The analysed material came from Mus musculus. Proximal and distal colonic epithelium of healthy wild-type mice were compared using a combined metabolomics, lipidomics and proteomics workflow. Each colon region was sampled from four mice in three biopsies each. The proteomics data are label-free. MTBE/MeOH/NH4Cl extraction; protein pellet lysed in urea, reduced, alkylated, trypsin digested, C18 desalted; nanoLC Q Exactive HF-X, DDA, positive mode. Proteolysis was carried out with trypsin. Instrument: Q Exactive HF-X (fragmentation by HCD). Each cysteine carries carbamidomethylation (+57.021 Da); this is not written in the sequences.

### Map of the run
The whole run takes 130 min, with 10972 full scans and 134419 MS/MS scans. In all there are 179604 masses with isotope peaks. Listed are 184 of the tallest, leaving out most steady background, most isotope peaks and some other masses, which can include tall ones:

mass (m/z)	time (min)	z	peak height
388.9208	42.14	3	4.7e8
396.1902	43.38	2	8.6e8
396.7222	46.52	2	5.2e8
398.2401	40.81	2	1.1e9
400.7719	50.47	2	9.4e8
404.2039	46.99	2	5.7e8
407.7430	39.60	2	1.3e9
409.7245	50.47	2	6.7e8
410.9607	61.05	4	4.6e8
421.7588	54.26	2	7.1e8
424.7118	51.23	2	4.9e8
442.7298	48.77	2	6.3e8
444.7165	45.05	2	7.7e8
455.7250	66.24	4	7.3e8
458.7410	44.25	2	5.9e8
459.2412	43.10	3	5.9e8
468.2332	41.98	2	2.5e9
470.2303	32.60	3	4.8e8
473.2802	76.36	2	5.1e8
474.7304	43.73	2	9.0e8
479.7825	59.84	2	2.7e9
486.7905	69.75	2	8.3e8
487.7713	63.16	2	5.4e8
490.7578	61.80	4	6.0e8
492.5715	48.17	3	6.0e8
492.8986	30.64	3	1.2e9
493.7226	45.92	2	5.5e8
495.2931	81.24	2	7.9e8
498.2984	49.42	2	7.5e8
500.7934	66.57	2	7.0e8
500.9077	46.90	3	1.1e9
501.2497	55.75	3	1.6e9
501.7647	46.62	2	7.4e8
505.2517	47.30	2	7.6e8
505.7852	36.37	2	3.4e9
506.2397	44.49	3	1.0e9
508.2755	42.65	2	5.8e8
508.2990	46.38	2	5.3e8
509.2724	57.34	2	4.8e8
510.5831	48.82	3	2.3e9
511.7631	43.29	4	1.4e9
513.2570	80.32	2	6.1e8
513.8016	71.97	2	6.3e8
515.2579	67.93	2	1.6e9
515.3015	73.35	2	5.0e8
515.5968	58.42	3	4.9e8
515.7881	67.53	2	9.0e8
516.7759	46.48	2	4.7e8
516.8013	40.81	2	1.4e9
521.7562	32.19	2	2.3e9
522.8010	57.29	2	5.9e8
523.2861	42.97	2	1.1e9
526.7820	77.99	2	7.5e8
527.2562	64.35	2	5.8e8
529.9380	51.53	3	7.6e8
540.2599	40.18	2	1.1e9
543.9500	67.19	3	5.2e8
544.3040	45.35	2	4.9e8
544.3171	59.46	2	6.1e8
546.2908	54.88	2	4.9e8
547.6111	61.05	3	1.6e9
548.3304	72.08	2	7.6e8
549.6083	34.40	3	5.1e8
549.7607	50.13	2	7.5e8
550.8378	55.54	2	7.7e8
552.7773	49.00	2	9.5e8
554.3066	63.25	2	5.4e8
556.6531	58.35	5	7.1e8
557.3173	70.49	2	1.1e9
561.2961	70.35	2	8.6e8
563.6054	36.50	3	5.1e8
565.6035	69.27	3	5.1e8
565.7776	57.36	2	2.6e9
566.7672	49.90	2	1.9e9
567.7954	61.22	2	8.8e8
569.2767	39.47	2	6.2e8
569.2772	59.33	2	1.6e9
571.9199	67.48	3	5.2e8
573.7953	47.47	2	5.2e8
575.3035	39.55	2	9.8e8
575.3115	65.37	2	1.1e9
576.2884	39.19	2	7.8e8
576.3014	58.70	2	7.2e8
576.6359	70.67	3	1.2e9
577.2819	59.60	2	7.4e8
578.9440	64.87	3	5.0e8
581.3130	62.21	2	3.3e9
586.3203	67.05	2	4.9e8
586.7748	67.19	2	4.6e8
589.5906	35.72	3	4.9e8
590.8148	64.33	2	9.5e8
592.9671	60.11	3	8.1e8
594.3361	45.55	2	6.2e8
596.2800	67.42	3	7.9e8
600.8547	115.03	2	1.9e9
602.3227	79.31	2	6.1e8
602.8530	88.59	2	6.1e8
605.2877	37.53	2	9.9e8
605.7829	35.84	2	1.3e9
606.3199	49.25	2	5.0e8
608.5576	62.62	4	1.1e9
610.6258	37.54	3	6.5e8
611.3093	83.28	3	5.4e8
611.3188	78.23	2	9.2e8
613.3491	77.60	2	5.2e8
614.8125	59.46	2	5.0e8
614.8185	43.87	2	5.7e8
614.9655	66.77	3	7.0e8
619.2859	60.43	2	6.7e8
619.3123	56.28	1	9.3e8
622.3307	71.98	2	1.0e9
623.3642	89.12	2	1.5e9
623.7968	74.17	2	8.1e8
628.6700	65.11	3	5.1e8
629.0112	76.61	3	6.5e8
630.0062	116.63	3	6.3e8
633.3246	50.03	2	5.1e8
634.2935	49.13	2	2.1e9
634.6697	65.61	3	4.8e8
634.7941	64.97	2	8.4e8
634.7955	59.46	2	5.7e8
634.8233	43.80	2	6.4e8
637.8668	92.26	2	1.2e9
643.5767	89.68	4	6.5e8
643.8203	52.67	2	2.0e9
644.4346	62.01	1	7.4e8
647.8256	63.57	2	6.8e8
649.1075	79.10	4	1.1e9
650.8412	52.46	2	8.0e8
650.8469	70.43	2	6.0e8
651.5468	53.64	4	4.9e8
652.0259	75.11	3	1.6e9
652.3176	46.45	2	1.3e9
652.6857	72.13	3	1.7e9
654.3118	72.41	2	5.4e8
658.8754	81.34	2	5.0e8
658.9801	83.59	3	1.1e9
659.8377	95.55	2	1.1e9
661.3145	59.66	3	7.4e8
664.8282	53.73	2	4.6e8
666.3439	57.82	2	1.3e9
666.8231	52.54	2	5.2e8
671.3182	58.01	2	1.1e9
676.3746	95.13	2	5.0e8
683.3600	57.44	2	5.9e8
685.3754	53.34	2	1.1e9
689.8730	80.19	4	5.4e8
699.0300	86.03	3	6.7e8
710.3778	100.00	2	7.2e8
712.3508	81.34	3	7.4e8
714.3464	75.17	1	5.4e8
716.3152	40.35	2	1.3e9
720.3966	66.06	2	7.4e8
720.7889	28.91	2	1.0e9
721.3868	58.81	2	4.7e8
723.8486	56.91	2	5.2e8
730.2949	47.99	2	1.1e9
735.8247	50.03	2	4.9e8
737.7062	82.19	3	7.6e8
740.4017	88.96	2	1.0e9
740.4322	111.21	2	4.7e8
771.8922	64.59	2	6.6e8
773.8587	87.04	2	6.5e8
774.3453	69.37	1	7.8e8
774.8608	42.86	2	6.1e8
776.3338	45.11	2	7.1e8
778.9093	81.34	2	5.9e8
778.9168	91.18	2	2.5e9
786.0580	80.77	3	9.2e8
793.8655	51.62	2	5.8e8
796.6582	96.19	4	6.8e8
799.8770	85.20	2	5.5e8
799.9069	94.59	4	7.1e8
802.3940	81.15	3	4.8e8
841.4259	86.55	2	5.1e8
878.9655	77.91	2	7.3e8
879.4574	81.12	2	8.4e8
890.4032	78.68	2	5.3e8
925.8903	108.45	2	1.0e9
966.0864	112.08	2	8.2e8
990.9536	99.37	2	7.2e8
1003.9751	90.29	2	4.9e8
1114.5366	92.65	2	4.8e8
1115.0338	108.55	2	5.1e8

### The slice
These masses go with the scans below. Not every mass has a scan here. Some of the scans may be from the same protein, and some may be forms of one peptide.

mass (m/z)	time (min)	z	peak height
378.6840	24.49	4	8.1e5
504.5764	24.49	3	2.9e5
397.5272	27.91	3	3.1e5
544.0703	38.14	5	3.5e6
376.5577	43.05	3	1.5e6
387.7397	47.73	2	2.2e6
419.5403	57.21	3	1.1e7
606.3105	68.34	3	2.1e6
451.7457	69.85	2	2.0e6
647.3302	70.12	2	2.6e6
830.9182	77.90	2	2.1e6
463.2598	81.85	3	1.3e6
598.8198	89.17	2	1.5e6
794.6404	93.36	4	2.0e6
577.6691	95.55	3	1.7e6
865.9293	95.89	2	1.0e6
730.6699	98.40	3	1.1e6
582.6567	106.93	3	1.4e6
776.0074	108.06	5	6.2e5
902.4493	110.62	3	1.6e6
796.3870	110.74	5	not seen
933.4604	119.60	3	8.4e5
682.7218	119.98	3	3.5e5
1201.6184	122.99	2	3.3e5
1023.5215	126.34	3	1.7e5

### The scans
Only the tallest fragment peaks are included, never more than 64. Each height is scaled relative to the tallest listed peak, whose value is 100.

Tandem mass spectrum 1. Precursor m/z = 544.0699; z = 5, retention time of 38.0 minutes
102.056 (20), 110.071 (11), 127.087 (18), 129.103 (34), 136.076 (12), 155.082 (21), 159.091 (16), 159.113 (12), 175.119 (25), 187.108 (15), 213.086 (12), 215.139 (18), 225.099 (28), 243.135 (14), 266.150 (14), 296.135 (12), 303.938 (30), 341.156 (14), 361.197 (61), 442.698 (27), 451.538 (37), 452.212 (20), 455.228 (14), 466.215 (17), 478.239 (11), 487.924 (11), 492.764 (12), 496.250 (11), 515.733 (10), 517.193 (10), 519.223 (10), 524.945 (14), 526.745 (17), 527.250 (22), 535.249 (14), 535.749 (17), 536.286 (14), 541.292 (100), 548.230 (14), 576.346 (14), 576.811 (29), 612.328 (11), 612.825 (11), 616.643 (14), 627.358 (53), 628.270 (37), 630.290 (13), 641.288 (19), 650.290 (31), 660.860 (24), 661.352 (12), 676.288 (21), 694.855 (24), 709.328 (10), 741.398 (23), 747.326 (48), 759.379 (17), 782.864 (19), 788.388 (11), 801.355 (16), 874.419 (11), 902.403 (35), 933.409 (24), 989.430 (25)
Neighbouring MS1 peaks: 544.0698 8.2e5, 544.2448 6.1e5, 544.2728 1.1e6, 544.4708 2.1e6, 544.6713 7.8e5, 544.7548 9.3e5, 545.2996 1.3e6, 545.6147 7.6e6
Ions assigned: y1 +R = 175.119; y5 = 627.358; y6 +N = 741.398; y8++ +DK = 492.764; y9++ +P = 541.292; y9+++ = 361.197; y10++ +A = 576.811; y11++ +A = 612.328; y12++ +P = 660.860; b2 +SH = 225.099; b3 +A = 296.135; b5 +SL = 496.250; b10++ = 535.249; b12++ +ET = 650.290; b13+++ +P = 466.215; b15++ +PA = 782.864; b5-H2O = 478.239; b12-H2O++ = 641.288; int PPA = 266.150; int PAAPD = 452.212; int PDKN = 455.228; imm(E) = 102.056; imm(H) = 110.071; b10++ M+1 = 535.749; y11++ M+1 = 612.825
ID: SHASLPSDHHETPPAAPDKNPQNIR
Estimated probability: 99%
Protein: Neural cell adhesion molecule L1-like protein (Chl1, P70232)
Likely also present: GPWAQDEER, 2+, precursor 544.25. Ions: b2 = 155.082; y4 = 548.230; y5 = 676.288; y6 = 747.326; y7 = 933.409

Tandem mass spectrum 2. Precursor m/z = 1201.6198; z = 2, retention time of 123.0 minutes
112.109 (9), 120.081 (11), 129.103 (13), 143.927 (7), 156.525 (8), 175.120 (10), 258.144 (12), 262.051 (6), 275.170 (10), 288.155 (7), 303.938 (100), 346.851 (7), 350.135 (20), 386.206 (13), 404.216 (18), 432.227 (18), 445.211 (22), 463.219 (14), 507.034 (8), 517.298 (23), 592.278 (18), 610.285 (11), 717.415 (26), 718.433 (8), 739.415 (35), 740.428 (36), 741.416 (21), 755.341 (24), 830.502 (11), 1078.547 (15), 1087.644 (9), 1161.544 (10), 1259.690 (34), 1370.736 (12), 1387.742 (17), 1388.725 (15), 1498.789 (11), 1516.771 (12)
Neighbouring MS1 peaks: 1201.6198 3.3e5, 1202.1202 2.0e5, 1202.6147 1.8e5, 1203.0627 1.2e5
Ions assigned: y2 +QK = 275.170; y3 +E = 404.216; y4 +L = 517.298; y6 +SI = 717.415; y7 +L = 830.502; y10 +SGL = 1087.644; y12 +GD = 1259.690; y13 +Q = 1387.742; b3 +EYG = 350.135; b4 +L = 463.219; b5 +F = 610.285; y1-H2O = 129.103; y2-NH3 = 258.144; y3-H2O = 386.206; y13-NH3 = 1370.736; y14-NH3 = 1498.789; b4-H2O = 445.211; b5-H2O = 592.278; b6-H2O = 755.341; imm(F) = 120.081
ID: EYGLFYLQQGDSGLLSILEQK at M+1
Estimated probability: 90%
Protein: Telomerase protein component 1 (Tep1, P97499)

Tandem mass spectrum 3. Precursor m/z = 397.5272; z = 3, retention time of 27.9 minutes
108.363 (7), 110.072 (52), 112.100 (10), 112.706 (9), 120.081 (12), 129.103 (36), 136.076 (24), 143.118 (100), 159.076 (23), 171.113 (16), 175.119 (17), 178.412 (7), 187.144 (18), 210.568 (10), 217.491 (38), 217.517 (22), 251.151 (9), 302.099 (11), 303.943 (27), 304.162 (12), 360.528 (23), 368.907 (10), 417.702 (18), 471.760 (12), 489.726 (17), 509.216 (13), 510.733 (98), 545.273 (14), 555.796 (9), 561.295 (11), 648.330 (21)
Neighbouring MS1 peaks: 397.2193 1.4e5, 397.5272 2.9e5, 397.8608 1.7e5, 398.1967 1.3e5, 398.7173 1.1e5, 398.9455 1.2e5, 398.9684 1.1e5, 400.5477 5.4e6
Ions assigned: y1 +R = 175.119; y2 +E = 304.162; y4 +KE = 561.295; y5 +S = 648.330; y7++ +DA = 417.702; y9++ +GE = 510.733; b2 +GL = 171.113; a2 = 143.118; int AS = 159.076; int GED = 302.099
ID: GLGEDASKEER
Estimated probability: 99%
Protein: Protein Shroom3 (Shroom3, Q9QXN0)

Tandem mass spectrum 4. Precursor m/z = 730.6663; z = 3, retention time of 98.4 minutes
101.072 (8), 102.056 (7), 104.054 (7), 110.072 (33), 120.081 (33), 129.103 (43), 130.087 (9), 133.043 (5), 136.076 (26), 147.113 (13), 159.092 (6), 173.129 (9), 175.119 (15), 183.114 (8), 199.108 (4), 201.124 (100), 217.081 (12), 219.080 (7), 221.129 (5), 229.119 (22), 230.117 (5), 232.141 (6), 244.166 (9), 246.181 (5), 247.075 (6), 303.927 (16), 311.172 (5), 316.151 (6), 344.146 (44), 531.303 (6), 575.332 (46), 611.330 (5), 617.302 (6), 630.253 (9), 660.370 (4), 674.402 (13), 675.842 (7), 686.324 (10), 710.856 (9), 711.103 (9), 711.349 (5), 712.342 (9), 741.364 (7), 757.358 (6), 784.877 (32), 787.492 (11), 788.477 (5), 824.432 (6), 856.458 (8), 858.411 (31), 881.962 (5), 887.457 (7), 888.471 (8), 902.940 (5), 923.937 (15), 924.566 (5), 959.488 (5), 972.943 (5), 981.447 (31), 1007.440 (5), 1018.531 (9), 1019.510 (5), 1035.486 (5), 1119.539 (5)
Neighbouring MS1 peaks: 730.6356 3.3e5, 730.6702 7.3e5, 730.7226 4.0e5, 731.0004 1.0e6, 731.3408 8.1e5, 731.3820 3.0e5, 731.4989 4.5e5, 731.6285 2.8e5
Ions assigned: y1 +R = 175.119; y2 +G = 232.141; y5 +PFV = 575.332; y6 +V = 674.402; y7 +L = 787.492; y9++ +HH = 531.303; y11++ +CE = 675.842; y12++ +M = 741.364; y13++ +S = 784.877; y14++ +F = 858.411; y15++ +M = 923.937; y16++ +D = 981.447; b2 +DI = 229.119; b3 +D = 344.146; y16-NH3++ = 972.943; a2 = 201.124; a3 = 316.151; int SM = 219.080; int DM = 247.075; imm(E) = 102.056; imm(M) = 104.054; imm(H) = 110.072; imm(F) = 120.081; imm(C(cam)) = 133.043
ID: DIDMFSMCEHHLVPFVGR
Estimated probability: 90%
Protein: GTP cyclohydrolase 1 (Gch1, Q05915)

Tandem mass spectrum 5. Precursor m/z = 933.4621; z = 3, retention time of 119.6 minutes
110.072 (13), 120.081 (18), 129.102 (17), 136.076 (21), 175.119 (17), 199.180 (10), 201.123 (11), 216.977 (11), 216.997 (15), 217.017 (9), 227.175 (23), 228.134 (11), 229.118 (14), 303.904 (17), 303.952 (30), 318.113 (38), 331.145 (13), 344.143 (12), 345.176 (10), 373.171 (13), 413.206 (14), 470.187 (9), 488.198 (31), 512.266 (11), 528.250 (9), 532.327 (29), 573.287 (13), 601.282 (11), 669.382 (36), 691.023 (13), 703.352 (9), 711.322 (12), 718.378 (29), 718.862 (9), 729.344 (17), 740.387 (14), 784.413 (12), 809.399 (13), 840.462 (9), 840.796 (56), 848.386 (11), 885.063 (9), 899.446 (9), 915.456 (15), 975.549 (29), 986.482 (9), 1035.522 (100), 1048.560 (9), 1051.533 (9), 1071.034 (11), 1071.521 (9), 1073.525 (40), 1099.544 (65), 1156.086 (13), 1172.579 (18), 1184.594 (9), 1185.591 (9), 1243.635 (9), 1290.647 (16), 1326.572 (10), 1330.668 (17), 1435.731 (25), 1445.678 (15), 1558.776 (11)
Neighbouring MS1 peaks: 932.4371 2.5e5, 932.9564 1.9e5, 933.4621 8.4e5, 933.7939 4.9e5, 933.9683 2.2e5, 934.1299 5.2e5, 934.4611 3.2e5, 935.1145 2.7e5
Ions assigned: y1 +R = 175.119; y4 +PFL = 532.327; y5 +H = 669.382; y6 +D = 784.413; y7 +M = 915.456; y8 +A = 986.482; y9 +S = 1073.525; y10 +V = 1172.579; y11 +A = 1243.635; y12 +S = 1330.668; y13 +D = 1445.678; y14 +L = 1558.776; y19++ = 1035.522; y20++ +A = 1071.034; y21++ +G = 1099.544; y22++ +I = 1156.086; y23++ +G = 1184.594; b2 +LD = 229.118; b3 +D = 344.143; b5 +SG = 488.198; b6 +I = 601.282; b8 +GA = 729.344; y9-H2O++ = 528.250; b5-H2O = 470.187; b8-H2O = 711.322; a2 = 201.123; a6 = 573.287; int GIG = 228.134; int AMD = 318.113; int SAVS = 345.176; int DSGI = 373.171; int PSVE = 413.206; imm(H) = 110.072; imm(F) = 120.081
ID: LDDSGIGAPSVEVLDSAVSAMDHPFLR
Estimated probability: 99%
Protein: Protein FAM221A (Fam221a, Q8C790)

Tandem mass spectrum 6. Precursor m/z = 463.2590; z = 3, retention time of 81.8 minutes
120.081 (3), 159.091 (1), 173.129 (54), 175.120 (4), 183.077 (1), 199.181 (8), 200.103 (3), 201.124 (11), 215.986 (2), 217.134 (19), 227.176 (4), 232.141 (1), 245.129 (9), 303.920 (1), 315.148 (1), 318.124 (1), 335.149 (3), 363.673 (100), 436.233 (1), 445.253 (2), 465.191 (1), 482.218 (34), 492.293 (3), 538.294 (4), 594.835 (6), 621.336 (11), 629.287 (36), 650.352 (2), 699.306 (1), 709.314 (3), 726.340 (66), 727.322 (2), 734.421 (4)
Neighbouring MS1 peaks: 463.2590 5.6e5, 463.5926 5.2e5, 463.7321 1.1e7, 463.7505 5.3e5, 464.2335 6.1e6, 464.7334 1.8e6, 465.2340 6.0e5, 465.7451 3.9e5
Ions assigned: y1 +R = 175.120; y8++ = 445.253; y9++ +W = 538.294; y10++ +L = 594.835; b2 +AQ = 200.103; y11-NH3++ = 650.352; b2-NH3 = 183.077; imm(F) = 120.081; imm(W) = 159.091
ID: AQLWSGFLGRPR
Estimated probability: 90%
Protein: Telomerase protein component 1 (Tep1, P97499)

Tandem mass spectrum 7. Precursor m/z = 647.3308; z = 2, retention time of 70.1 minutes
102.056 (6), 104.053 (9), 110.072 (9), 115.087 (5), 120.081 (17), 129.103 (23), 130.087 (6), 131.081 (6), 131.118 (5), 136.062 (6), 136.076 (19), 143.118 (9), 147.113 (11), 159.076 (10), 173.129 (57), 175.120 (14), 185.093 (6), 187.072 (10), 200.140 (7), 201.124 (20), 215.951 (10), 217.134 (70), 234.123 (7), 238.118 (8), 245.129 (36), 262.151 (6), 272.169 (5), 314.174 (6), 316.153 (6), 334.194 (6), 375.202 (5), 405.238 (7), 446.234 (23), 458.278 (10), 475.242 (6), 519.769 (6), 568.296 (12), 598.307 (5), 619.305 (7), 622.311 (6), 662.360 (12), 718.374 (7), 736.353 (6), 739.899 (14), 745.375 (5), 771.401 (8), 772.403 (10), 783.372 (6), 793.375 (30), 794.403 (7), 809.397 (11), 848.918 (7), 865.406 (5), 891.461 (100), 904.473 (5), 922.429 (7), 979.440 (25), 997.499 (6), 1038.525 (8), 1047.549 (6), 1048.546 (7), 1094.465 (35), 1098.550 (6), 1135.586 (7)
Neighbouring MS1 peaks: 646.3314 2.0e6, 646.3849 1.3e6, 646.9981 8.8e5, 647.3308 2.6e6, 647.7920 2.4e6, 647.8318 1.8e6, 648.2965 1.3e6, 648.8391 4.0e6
Ions assigned: y1 +K = 147.113; y7 = 794.403; y8 +P = 891.461; y8++ = 446.234; y9 +F = 1038.525; y9++ = 519.769; y10 +P = 1135.586; y10++ = 568.296; b2 +AS = 159.076; y1-H2O = 129.103; y1-NH3 = 130.087; b3-H2O = 238.118; a2 = 131.081; imm(M) = 104.053; imm(F) = 120.081
ID: ASPFPSNTTLMK
Estimated probability: 90%
Protein: Telomerase protein component 1 (Tep1, P97499)

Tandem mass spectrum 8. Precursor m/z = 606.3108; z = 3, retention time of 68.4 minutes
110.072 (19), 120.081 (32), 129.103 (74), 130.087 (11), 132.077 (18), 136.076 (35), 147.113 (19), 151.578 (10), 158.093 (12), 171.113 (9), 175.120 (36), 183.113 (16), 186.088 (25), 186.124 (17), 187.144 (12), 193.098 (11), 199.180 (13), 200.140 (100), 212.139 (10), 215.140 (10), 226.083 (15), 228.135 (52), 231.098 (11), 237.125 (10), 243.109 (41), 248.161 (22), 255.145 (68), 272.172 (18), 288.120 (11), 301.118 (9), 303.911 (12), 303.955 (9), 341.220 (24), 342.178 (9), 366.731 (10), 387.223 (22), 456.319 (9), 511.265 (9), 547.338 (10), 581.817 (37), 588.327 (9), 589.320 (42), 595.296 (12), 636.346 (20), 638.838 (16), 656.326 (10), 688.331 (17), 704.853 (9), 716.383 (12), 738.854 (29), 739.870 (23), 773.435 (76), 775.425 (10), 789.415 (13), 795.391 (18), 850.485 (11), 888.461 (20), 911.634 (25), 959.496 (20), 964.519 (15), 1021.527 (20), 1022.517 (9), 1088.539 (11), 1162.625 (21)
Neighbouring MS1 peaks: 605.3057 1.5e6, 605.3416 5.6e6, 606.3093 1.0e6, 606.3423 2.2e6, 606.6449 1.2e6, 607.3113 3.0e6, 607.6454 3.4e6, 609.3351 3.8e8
Ions assigned: y1 +R = 175.120; y4 +MIK = 547.338; y6 +PE = 773.435; y6++ = 387.223; y7 +D = 888.461; y8 +A = 959.496; y9 +E = 1088.539; y10++ +T = 595.296; y12++ +GE = 688.331; y13++ +T = 738.854; y14++ +L = 795.391; b2 +NL = 228.135; b3 +L = 341.220; y1-NH3 = 158.093; a2 = 200.140; int TGE = 288.120
ID: NLLTGETEADPEMIKR
Estimated probability: 99%
Protein: Putative lipid scramblase CLPTM1 (Clptm1, Q8VBZ3)

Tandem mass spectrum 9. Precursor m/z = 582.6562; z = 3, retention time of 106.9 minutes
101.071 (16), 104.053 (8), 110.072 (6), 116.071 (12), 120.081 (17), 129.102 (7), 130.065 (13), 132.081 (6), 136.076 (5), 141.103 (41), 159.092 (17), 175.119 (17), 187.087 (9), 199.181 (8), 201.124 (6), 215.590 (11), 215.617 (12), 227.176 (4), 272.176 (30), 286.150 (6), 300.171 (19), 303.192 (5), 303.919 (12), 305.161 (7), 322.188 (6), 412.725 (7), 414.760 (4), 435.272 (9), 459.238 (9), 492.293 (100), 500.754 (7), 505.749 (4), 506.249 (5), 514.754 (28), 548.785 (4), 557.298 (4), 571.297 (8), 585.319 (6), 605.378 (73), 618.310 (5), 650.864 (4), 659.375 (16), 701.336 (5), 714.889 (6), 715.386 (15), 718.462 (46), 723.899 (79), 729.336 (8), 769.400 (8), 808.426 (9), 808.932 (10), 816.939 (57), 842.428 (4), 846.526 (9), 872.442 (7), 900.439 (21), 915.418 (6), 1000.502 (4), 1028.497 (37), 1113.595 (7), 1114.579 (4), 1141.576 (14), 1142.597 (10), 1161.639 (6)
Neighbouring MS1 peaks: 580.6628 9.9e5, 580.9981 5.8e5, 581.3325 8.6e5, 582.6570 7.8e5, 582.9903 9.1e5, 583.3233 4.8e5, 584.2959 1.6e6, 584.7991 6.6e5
Ions assigned: y1 +R = 175.119; y2 +F = 322.188; y3 +L = 435.272; y4 +G = 492.293; y5 +L = 605.378; y5++ = 303.192; y6 +L = 718.462; y7 +Q = 846.526; y10 +PSM = 1161.639; y11++ +R = 659.375; y12++ +E = 723.899; y13++ +W = 816.939; b2 +LW = 300.171; b4 +ER = 585.319; b6 +PS = 769.400; b7 +M = 900.439; b8 +Q = 1028.497; b8++ = 514.754; b9 +L = 1141.576; b9++ = 571.297; y2-NH3 = 305.161; y11-NH3++ = 650.864; y12-H2O++ = 714.889; y12-NH3++ = 715.386; y13-NH3++ = 808.426; b8-H2O++ = 505.749; a2 = 272.176; a7 = 872.442; a8 = 1000.502; a9 = 1113.595; int LL-CO = 199.181; int LL = 227.176; int ER = 286.150; imm(Q) = 101.071; imm(M) = 104.053; imm(F) = 120.081; imm(W) = 159.092; b8-H2O++ M+1 = 506.249; y13-NH3++ M+1 = 808.932
ID: LWERPSMQLLGLFR
Estimated probability: 99%
Protein: Telomerase protein component 1 (Tep1, P97499)

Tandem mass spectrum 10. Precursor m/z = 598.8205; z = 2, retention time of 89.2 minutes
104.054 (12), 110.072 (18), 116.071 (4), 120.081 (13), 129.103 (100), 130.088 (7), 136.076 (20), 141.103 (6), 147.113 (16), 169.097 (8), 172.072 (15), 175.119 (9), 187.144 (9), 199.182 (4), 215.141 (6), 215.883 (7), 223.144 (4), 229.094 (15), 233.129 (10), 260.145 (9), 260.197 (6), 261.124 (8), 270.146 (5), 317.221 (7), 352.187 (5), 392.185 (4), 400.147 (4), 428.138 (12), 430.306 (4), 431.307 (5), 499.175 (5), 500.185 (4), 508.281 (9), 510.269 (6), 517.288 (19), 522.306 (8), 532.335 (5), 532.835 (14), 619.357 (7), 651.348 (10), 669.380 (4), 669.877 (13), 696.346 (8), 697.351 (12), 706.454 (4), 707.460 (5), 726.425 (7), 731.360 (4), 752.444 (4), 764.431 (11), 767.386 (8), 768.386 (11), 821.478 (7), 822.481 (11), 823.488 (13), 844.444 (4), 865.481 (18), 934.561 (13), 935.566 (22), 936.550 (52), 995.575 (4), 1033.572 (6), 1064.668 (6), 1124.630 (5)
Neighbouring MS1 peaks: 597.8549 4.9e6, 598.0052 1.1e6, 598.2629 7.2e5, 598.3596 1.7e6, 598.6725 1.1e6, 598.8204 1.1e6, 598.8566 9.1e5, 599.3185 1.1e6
Ions assigned: y1 +R = 175.119; y4 +LFS = 522.306; y5 +E = 651.348; y6 +L = 764.431; y7 +T = 865.481; y9 +PA = 1033.572; y9++ = 517.288; b2 +YP = 261.124; y9-H2O++ = 508.281; a2 = 233.129; int PAT = 270.146; imm(F) = 120.081; imm(Y) = 136.076
ID: YPATLELFSR
Estimated probability: 99%
Protein: Telomerase protein component 1 (Tep1, P97499)
Likely also present: MKLDYILGLK, 2+, precursor 597.35. Ions: y1 = 147.113; b2 = 260.145; y2 = 260.197; y3 = 317.221; y4 = 430.306; y6 = 706.454; y7 = 821.478; y8 = 934.561

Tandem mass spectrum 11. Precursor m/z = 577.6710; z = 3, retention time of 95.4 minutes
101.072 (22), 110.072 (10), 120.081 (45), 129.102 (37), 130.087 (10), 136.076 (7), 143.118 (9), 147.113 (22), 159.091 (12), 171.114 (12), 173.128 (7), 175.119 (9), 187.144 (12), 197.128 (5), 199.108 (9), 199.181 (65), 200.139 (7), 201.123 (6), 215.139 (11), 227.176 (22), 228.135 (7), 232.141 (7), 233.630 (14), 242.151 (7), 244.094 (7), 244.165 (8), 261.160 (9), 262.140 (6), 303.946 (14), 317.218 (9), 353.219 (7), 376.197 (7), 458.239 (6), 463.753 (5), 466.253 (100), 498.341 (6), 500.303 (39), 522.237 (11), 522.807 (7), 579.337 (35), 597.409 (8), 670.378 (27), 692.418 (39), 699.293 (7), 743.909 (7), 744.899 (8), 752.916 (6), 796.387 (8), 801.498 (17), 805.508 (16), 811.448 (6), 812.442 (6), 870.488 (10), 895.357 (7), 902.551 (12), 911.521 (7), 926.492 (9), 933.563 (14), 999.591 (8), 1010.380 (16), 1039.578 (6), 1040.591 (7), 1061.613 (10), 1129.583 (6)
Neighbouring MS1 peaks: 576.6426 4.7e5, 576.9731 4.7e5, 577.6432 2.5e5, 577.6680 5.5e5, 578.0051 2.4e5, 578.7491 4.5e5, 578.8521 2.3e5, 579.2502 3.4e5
Ions assigned: y1 +R = 175.119; y2 +G = 232.141; y4 +PH = 466.253; y4++ = 233.630; y5 +L = 579.337; y6 +L = 692.418; y7 +L = 805.508; y8 +Q = 933.563; y9 +Q = 1061.613; y13++ = 752.916; b2 +LL = 227.176; b6 = 670.378; b8 +QQ = 926.492; b9 +L = 1039.578; y9-NH3++ = 522.807; y13-H2O++ = 743.909; a2 = 199.181; int TV-CO = 173.128; int VQ-CO = 200.139; int TV = 201.123; int VQ = 228.135; int LQ = 242.151; int QD = 244.094; imm(Q) = 101.072; imm(H) = 110.072
ID: LLQDTVQQLLLPHGR
Estimated probability: 99%
Protein: Telomerase protein component 1 (Tep1, P97499)

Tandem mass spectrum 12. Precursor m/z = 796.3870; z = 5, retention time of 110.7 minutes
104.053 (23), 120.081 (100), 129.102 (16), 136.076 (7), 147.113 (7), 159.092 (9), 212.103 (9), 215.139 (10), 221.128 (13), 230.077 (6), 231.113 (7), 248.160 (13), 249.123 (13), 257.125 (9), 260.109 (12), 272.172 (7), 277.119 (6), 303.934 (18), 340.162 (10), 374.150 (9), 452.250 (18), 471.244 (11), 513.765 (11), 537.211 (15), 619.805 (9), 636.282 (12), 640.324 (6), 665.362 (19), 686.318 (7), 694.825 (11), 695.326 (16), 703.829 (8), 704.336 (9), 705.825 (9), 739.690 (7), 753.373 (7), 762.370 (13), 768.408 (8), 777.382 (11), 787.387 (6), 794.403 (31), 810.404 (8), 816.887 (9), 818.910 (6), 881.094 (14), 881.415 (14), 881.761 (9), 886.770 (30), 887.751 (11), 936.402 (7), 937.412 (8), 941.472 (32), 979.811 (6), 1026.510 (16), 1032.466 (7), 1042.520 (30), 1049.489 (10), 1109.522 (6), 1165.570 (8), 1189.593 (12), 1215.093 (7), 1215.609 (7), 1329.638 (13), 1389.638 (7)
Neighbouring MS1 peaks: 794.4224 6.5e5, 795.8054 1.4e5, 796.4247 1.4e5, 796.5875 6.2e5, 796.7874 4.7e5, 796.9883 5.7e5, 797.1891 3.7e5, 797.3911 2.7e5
Ions assigned: y1 +K = 147.113; y2 +T = 248.160; y4 +GF = 452.250; y6 +NV = 665.362; y7 +E = 794.403; y8 +F = 941.472; y8++ = 471.244; y9 +T = 1042.520; y10 +F = 1189.593; y15++ = 881.415; b2++ +KK = 129.102; b10 = 1026.510; b10++ = 513.765; b12++ +PD = 619.805; b14++ +GD = 705.825; b15++ +L = 762.370; b16++ +L = 818.910; b20+++ = 739.690; b21++ +L = 1165.570; b21+++ = 777.382; b22++ +V = 1215.093; b22+++ = 810.404; b24++ +ND = 1329.638; b24+++ = 886.770; b15-H2O++ = 753.373; int NP = 212.103; int FT-CO = 221.128; int ND = 230.077; int FT-H2O = 231.113; int FT = 249.123; int FE = 277.119; imm(M) = 104.053; imm(F) = 120.081; imm(W) = 159.092
ID: KKPDLADGSNPDGDLLQEHWLVNDMFTFENVGFTK
Estimated probability: 99%
Protein: Guanine nucleotide exchange factor MSS4 (Rabif, Q91X96)

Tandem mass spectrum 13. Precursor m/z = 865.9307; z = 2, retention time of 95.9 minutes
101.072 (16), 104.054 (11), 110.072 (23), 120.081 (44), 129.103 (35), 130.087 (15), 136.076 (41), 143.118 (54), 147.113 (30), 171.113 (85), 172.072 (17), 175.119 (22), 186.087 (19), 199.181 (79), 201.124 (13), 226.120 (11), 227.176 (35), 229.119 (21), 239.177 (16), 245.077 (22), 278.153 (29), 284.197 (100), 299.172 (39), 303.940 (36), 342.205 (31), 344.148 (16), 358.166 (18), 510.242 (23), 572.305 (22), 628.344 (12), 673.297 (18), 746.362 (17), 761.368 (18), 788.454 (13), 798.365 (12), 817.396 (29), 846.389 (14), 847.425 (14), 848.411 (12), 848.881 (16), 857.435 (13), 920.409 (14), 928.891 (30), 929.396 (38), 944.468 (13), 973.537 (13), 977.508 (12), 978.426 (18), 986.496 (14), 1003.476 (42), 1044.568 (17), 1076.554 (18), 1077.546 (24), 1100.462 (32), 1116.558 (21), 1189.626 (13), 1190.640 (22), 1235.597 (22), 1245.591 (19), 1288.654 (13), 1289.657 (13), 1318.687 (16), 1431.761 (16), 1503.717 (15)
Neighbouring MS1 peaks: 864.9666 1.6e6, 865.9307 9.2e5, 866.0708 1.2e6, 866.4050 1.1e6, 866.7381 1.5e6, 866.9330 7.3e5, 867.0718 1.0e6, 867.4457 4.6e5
Ions assigned: y1 +R = 175.119; y6 = 746.362; y7 +A = 817.396; y8 +W = 1003.476; y9 +L = 1116.558; b2 +ID = 229.119; a2 = 201.124; imm(Q) = 101.072
ID: IDGTVELWAWQEGAR
Estimated probability: 90%
Protein: Telomerase protein component 1 (Tep1, P97499)

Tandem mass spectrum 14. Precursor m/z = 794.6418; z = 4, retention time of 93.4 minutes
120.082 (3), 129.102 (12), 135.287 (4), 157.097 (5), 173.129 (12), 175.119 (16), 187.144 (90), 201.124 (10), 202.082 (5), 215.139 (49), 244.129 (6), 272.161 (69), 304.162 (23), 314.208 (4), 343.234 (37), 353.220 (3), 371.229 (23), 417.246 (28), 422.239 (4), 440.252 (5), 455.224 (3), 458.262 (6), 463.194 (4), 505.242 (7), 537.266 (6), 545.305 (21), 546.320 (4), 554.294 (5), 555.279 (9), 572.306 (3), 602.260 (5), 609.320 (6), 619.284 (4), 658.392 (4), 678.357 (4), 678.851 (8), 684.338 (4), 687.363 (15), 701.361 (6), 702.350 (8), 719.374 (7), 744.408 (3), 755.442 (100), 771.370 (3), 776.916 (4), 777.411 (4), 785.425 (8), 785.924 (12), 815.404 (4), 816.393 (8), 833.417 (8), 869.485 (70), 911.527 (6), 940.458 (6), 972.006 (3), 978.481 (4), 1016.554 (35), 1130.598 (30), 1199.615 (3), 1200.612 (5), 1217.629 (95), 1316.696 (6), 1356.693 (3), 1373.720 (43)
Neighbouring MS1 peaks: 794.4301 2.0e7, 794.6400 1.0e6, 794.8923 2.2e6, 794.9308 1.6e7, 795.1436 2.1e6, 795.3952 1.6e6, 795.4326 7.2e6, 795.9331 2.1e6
Ions assigned: none made
ID: unknown
Part of the spectrum fits: TIGVSNFNPLQIER, 2+, precursor 794.43. Ions: y1 = 175.119; b2 = 215.139; b3 = 272.161; y2 = 304.162; b4 = 371.229; y3 = 417.246; b5 = 458.262; y4 = 545.305; b6 = 572.306; y5 = 658.392; b7 = 719.374; y6 = 755.442; b8 = 833.417; y7 = 869.485; y8 = 1016.554; y9 = 1130.598; y10 = 1217.629; y11 = 1316.696; y12 = 1373.720

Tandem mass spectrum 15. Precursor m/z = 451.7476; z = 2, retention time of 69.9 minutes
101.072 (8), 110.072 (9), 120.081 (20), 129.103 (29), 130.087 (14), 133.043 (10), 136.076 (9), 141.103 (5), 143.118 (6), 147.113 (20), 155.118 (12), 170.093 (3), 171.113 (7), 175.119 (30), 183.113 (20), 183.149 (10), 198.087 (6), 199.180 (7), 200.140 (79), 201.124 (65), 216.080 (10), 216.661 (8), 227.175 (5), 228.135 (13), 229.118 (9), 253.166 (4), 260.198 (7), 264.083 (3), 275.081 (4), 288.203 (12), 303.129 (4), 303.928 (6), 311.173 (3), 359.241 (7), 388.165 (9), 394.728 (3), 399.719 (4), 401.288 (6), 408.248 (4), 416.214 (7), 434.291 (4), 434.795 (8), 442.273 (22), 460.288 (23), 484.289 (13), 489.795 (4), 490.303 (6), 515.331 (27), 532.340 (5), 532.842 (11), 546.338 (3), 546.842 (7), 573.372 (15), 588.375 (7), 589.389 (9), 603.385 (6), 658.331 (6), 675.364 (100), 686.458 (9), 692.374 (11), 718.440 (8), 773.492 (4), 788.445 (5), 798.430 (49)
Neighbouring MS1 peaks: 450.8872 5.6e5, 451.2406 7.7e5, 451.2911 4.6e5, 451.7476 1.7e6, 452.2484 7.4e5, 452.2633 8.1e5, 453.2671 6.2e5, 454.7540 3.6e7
Ions assigned: y1 +R = 175.119; y2 +L = 288.203; y3 +L = 401.288; y4 +N = 515.331; y5 +C = 675.364; y6 +L = 788.445; y6++ = 394.728; b2 +NL = 228.135; b3 +C = 388.165; y5-NH3 = 658.331; a2 = 200.140; imm(C(cam)) = 133.043
ID: NLCNLLR
Estimated probability: 99%
Protein: Telomerase protein component 1 (Tep1, P97499)
Likely also present: QSLLTAIR, 2+, precursor 451.28. Ions: y3 = 359.241; y4 = 460.288; y5 = 573.372; y6 = 686.458; y7 = 773.492

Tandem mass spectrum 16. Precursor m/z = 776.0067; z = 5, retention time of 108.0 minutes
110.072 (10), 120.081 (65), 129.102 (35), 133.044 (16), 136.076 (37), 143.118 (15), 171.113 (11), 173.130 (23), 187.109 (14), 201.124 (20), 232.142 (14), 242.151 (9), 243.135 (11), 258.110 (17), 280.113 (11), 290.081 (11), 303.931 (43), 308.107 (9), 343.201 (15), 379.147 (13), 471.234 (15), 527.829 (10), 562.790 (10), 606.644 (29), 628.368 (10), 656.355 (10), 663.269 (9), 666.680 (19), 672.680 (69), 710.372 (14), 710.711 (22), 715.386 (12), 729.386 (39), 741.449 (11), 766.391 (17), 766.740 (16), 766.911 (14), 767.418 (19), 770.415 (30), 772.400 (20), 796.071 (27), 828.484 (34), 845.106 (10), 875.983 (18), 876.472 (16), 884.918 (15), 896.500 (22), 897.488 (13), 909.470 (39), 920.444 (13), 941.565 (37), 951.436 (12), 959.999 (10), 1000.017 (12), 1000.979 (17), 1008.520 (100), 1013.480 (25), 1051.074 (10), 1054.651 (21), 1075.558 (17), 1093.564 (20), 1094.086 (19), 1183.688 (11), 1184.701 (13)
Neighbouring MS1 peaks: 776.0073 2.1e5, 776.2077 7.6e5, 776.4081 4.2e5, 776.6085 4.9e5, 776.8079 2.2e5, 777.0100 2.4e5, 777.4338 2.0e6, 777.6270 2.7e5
Ions assigned: y2 +GR = 232.142; y9++ = 471.234; y16++ = 909.470; y16+++ = 606.644; y17++ +T = 959.999; y18++ +P = 1008.520; y18+++ = 672.680; y19+++ +L = 710.372; y20++ +G = 1093.564; y20+++ = 729.386; y21+++ +E = 772.400; y22+++ +A = 796.071; y23+++ +F = 845.106; b2 +TV = 201.124; b7 = 715.386; b8 +L = 828.484; b9 +L = 941.565; b10 +L = 1054.651; b10++ = 527.829; b11 +E = 1183.688; y18-NH3++ = 1000.017; a2 = 173.130; int GL-CO = 143.118; int GL = 171.113; int IQ = 242.151; int LE = 243.135; int AEG = 258.110; int CF-CO = 280.113; int EC = 290.081; int CF = 308.107; int CFA = 379.147; imm(H) = 110.072; imm(F) = 120.081; imm(C(cam)) = 133.044; y19+++ M+1 = 710.711; b11 M+1 = 1184.701
ID: TVLKGDTLLLECFAEGLPTPHIQWSKPGSELPEGR
Estimated probability: 90%
Protein: Neural cell adhesion molecule L1-like protein (Chl1, P70232)

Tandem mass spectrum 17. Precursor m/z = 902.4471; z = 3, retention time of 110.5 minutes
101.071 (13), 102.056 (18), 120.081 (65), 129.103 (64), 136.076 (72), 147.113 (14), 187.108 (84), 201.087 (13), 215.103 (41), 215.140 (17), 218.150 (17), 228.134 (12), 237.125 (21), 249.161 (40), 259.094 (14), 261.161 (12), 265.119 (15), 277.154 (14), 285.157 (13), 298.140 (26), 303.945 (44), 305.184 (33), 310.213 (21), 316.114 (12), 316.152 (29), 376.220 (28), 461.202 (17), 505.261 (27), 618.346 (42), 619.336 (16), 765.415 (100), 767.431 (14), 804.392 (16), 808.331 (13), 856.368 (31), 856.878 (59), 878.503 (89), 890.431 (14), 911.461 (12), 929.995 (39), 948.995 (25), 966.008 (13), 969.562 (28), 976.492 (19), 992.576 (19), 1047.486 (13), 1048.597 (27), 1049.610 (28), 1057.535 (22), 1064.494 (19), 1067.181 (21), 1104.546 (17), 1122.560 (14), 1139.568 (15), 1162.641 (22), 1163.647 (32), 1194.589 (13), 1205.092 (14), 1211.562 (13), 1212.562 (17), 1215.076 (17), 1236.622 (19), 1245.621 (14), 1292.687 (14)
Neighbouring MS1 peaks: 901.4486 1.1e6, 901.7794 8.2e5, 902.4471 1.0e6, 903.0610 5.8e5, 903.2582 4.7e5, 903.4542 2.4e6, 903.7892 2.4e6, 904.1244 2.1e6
Ions assigned: y1 +K = 147.113; y2 +A = 218.150; y9 = 1122.560; y10++ +I = 618.346; y15++ = 911.461; y17++ +YE = 1057.535; y20++ +DEA = 1215.076; b2 +YL = 277.154; y1-H2O = 129.103; y8-NH3 = 976.492; a2 = 249.161; imm(Q) = 101.071; imm(E) = 102.056; imm(Y) = 136.076
ID: YLDEAYEEMVNIIEYNKELQAK
Estimated probability: 90%
Protein: Myotubularin-related protein 9 (Mtmr9, Q9Z2D0)

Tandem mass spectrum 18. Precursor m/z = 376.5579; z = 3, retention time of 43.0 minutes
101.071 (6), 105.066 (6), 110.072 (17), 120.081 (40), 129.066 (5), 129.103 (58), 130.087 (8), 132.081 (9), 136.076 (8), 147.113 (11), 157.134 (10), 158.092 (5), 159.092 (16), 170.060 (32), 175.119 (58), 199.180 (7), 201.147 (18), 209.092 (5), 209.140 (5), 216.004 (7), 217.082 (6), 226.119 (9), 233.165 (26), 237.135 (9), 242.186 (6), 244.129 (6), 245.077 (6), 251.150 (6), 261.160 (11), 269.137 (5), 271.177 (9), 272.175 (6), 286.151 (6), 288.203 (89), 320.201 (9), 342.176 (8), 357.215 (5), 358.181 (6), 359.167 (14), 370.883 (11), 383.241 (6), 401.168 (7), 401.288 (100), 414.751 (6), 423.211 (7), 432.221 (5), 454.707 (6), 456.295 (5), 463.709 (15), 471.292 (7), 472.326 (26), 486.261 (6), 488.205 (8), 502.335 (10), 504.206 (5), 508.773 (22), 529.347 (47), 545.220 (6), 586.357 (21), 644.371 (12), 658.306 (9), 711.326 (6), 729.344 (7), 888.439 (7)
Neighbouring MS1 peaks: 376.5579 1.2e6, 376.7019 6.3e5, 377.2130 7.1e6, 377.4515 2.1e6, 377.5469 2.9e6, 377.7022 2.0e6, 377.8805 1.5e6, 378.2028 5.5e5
Ions assigned: y1 +K = 147.113; y5 = 586.357; y7++ +NK = 414.751; y8++ +I = 471.292; y1-H2O = 129.103; y1-NH3 = 130.087; y2-H2O = 242.186; a2 = 272.175; parent-NH3+++ = 370.883; imm(Q) = 101.071; imm(W) = 159.092
ID: WINKPQTLK
Estimated probability: 90%
Protein: Telomerase protein component 1 (Tep1, P97499)

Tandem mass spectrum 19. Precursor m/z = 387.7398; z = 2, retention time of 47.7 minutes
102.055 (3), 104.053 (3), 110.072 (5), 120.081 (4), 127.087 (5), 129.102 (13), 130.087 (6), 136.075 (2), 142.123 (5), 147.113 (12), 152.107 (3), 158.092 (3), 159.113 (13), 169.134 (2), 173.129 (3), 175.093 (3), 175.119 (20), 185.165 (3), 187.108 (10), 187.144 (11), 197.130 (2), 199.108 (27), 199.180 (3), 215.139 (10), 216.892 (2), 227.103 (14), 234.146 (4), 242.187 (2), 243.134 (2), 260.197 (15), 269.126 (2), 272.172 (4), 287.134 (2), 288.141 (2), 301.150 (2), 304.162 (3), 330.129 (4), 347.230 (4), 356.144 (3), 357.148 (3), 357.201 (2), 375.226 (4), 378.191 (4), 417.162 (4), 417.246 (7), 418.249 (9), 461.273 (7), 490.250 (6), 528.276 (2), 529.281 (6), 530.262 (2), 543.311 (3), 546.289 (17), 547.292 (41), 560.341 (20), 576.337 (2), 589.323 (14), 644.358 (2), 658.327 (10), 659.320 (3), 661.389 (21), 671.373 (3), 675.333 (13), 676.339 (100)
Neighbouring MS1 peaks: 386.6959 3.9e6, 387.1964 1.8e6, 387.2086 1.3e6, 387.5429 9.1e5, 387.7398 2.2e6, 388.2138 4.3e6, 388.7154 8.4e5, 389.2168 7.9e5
Ions assigned: y1 +K = 147.113; y2 +L = 260.197; y3 +S = 347.230; y4 +N = 461.273; y5 +V = 560.341; y6 +T = 661.389; b2 +LT = 215.139; y1-H2O = 129.102; y1-NH3 = 130.087; y2-H2O = 242.187; y5-NH3 = 543.311; y6-NH3 = 644.358; b2-H2O = 197.130; a2 = 187.144; int VNS = 301.150
ID: LTVNSLK
Estimated probability: 99%
Protein: a variant or close relative of Neural cell adhesion molecule L1-like protein (Chl1, P70232)

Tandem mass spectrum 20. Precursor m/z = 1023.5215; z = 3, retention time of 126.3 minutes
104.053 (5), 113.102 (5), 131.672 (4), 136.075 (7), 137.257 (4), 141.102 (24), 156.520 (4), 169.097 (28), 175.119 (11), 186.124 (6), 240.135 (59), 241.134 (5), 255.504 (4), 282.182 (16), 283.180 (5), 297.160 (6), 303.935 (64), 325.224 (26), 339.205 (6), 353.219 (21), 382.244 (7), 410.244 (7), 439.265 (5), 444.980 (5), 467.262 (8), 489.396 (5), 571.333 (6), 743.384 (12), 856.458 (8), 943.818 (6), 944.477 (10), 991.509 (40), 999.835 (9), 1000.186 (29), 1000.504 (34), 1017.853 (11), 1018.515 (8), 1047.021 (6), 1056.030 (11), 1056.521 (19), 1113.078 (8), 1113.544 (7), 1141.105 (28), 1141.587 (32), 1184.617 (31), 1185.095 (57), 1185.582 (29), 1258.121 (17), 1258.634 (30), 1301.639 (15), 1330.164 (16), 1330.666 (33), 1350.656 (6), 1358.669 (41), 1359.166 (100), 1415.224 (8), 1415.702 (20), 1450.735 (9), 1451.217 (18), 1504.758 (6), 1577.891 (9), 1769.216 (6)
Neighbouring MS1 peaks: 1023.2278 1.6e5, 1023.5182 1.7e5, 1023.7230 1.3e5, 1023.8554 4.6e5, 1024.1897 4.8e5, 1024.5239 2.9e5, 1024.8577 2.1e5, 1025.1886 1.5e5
Ions assigned: y1 +R = 175.119; y4 +PLW = 571.333; y16++ = 991.509; y17++ +E = 1056.030; y19++ +GL = 1141.105; y21++ +FS = 1258.121; y22++ +S = 1301.639; y23++ +G = 1330.164; y24++ +G = 1358.669; y25++ +L = 1415.224; y25+++ = 943.818; y26++ +A = 1450.735; b2 +AP = 169.097; b3 +A = 240.135; b4 +L = 353.219; b5 +G = 410.244; b6 +G = 467.262; b13 = 1184.617; y17-H2O++ = 1047.021; a2 = 141.102; a4 = 325.224; a5 = 382.244; a6 = 439.265; parent-NH3+++ = 1017.853; int PAL = 282.182; int PALG = 339.205; imm(M) = 104.053; y21++ M+1 = 1258.634; y23++ M+1 = 1330.666; y24++ M+1 = 1359.166
ID: APALGGSFSGLEPMGLLWAMEPERPLWR
Estimated probability: 90%
Protein: Acyl-coenzyme A thioesterase 2, mitochondrial (Acot2, Q9QYR9)

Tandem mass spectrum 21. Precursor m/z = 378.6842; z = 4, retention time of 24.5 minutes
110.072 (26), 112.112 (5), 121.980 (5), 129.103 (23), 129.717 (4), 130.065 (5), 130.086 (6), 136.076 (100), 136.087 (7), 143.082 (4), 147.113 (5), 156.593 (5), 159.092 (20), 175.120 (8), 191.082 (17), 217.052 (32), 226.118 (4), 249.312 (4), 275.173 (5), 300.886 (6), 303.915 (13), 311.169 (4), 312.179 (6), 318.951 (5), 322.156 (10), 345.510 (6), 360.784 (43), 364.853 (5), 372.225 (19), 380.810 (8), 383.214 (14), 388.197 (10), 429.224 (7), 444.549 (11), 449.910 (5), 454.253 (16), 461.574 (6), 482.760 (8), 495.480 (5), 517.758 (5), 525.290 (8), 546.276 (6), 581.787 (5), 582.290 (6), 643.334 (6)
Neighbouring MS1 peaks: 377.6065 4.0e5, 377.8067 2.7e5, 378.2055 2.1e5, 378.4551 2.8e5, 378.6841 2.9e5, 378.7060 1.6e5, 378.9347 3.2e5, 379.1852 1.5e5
Ions assigned: y1 +R = 175.120; y2 +H = 312.179; y2++ = 156.593; y3 +A = 383.214; y4 +A = 454.253; y5 +A = 525.290; y9++ = 517.758; y9+++ = 345.510; y10++ +G = 546.276; y11++ +A = 581.787; y11+++ = 388.197; a2 = 322.156; int AA = 143.082; imm(H) = 110.072; imm(Y) = 136.076; imm(W) = 159.092; y11++ M+1 = 582.290
ID: YWAGHDKEAAAHR
Estimated probability: 99%
Protein: Contactin-1 (Cntn1, P12960)

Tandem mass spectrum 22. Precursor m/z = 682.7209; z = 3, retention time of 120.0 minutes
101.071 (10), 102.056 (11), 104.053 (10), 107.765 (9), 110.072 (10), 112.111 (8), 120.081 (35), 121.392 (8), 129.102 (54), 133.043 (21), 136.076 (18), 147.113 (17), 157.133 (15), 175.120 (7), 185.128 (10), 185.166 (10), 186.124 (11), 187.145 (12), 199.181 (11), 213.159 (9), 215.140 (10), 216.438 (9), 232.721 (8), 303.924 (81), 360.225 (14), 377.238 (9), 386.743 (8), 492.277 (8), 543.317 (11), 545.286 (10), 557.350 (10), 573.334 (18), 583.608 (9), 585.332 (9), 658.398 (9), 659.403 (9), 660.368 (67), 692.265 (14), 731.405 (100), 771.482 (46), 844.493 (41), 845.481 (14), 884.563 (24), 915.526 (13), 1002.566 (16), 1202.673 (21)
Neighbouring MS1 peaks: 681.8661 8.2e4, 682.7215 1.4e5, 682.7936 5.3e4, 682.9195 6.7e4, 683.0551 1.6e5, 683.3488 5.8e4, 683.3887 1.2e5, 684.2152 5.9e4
Ions assigned: y1 +K = 147.113; y3 +NV = 360.225; y5 +NV = 573.334; y6 +S = 660.368; y7 +A = 731.405; y8 +L = 844.493; y9 +A = 915.526; y10 +S = 1002.566; b5 = 557.350; b6 +T = 658.398; b7 +L = 771.482; b8 +L = 884.563; b11 +CSA = 1202.673; y1-H2O = 129.102; b7-H2O++ = 377.238; int AL-CO = 157.133; int AL = 185.128; int LT-CO = 187.145; int LT = 215.140; imm(M) = 104.053; imm(C(cam)) = 133.043
ID: KMALLTLLCSALASNVNVK
Estimated probability: 99%
Protein: Telomerase protein component 1 (Tep1, P97499)

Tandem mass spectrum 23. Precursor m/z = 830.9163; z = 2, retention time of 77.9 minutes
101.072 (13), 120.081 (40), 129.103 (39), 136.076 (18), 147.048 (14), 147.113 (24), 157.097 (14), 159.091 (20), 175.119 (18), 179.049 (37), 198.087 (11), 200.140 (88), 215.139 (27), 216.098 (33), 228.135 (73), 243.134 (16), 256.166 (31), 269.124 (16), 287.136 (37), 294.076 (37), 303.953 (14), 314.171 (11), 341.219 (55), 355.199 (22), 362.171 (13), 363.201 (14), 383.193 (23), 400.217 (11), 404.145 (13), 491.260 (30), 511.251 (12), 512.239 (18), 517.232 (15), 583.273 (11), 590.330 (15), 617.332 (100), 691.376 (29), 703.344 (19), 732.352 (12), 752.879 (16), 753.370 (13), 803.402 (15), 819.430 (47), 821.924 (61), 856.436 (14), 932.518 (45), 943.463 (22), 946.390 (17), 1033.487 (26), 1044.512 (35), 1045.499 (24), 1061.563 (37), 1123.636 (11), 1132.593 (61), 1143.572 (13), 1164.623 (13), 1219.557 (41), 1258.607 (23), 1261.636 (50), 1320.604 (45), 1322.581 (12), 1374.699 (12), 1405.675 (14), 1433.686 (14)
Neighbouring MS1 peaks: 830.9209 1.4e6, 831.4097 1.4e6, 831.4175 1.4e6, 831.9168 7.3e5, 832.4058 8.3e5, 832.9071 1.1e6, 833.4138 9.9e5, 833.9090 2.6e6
Compared with scan 8, this peptide measures about 156.09 Da lighter. Recurring here: that scan's b2 and b3. Shifted by that mass: that scan's y6 to 617.332 (y5 here), y7 to 732.352 (y6 here), y8 to 803.402 (y7 here).
Ions assigned: y1 +K = 147.113; y5 = 617.332; y6 +D = 732.352; y7 +A = 803.402; y9 +TE = 1033.487; y11 +GE = 1219.557; y12 +T = 1320.604; y13 +L = 1433.686; b2 +NL = 228.135; b3 +L = 341.219; y1-H2O = 129.103; a2 = 200.140
ID: NLLTGETEADPEMIK
Estimated probability: 90%
Protein: Putative lipid scramblase CLPTM1 (Clptm1, Q8VBZ3)

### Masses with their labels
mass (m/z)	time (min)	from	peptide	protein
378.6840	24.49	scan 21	YWAGHDKEAAAHR	Cntn1
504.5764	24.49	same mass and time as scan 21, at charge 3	YWAGHDKEAAAHR	Cntn1
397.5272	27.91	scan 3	GLGEDASKEER	Shroom3
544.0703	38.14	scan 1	SHASLPSDHHETPPAAPDKNPQNIR	Chl1
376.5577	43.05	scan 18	WINKPQTLK	Tep1
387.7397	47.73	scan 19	LTVNSLK	a variant or close relative of Chl1
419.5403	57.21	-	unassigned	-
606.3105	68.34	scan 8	NLLTGETEADPEMIKR	Clptm1
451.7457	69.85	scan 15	NLCNLLR	Tep1
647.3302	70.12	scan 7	ASPFPSNTTLMK	Tep1
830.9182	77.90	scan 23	NLLTGETEADPEMIK	Clptm1
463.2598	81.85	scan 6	AQLWSGFLGRPR	Tep1
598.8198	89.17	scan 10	YPATLELFSR	Tep1
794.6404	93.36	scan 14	unassigned	-
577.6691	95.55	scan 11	LLQDTVQQLLLPHGR	Tep1
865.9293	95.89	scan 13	IDGTVELWAWQEGAR	Tep1
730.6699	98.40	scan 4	DIDMFSMCEHHLVPFVGR	Gch1
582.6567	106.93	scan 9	LWERPSMQLLGLFR	Tep1
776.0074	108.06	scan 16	TVLKGDTLLLECFAEGLPTPHIQWSKPGSELPEGR	Chl1
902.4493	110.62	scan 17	YLDEAYEEMVNIIEYNKELQAK	Mtmr9
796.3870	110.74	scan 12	KKPDLADGSNPDGDLLQEHWLVNDMFTFENVGFTK	Rabif
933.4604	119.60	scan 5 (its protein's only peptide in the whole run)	LDDSGIGAPSVEVLDSAVSAMDHPFLR	Fam221a (rests on one peptide)
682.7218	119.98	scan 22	KMALLTLLCSALASNVNVK	Tep1
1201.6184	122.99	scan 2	EYGLFYLQQGDSGLLSILEQK at M+1	Tep1
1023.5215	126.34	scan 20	APALGGSFSGLEPMGLLWAMEPERPLWR	Acot2

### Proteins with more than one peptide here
- Scans 1, 16 and 19: 3 peptides of Neural cell adhesion molecule L1-like protein (Chl1, P70232) or of its close relatives.
- Scans 2, 6, 7, 9, 10, 11, 13, 15, 18 and 22: 10 peptides of Telomerase protein component 1 (Tep1, P97499). These scans cover residues 249-267, 471-480, 535-541, 590-601, 1157-1171, 1665-1673, 1869-1883, 1915-1926, 2429-2449 and 2581-2594 of its 2629 residues.
- Scans 8 and 23: 2 peptides of Putative lipid scramblase CLPTM1 (Clptm1, Q8VBZ3). These scans cover residues 210-225 of its 664 residues.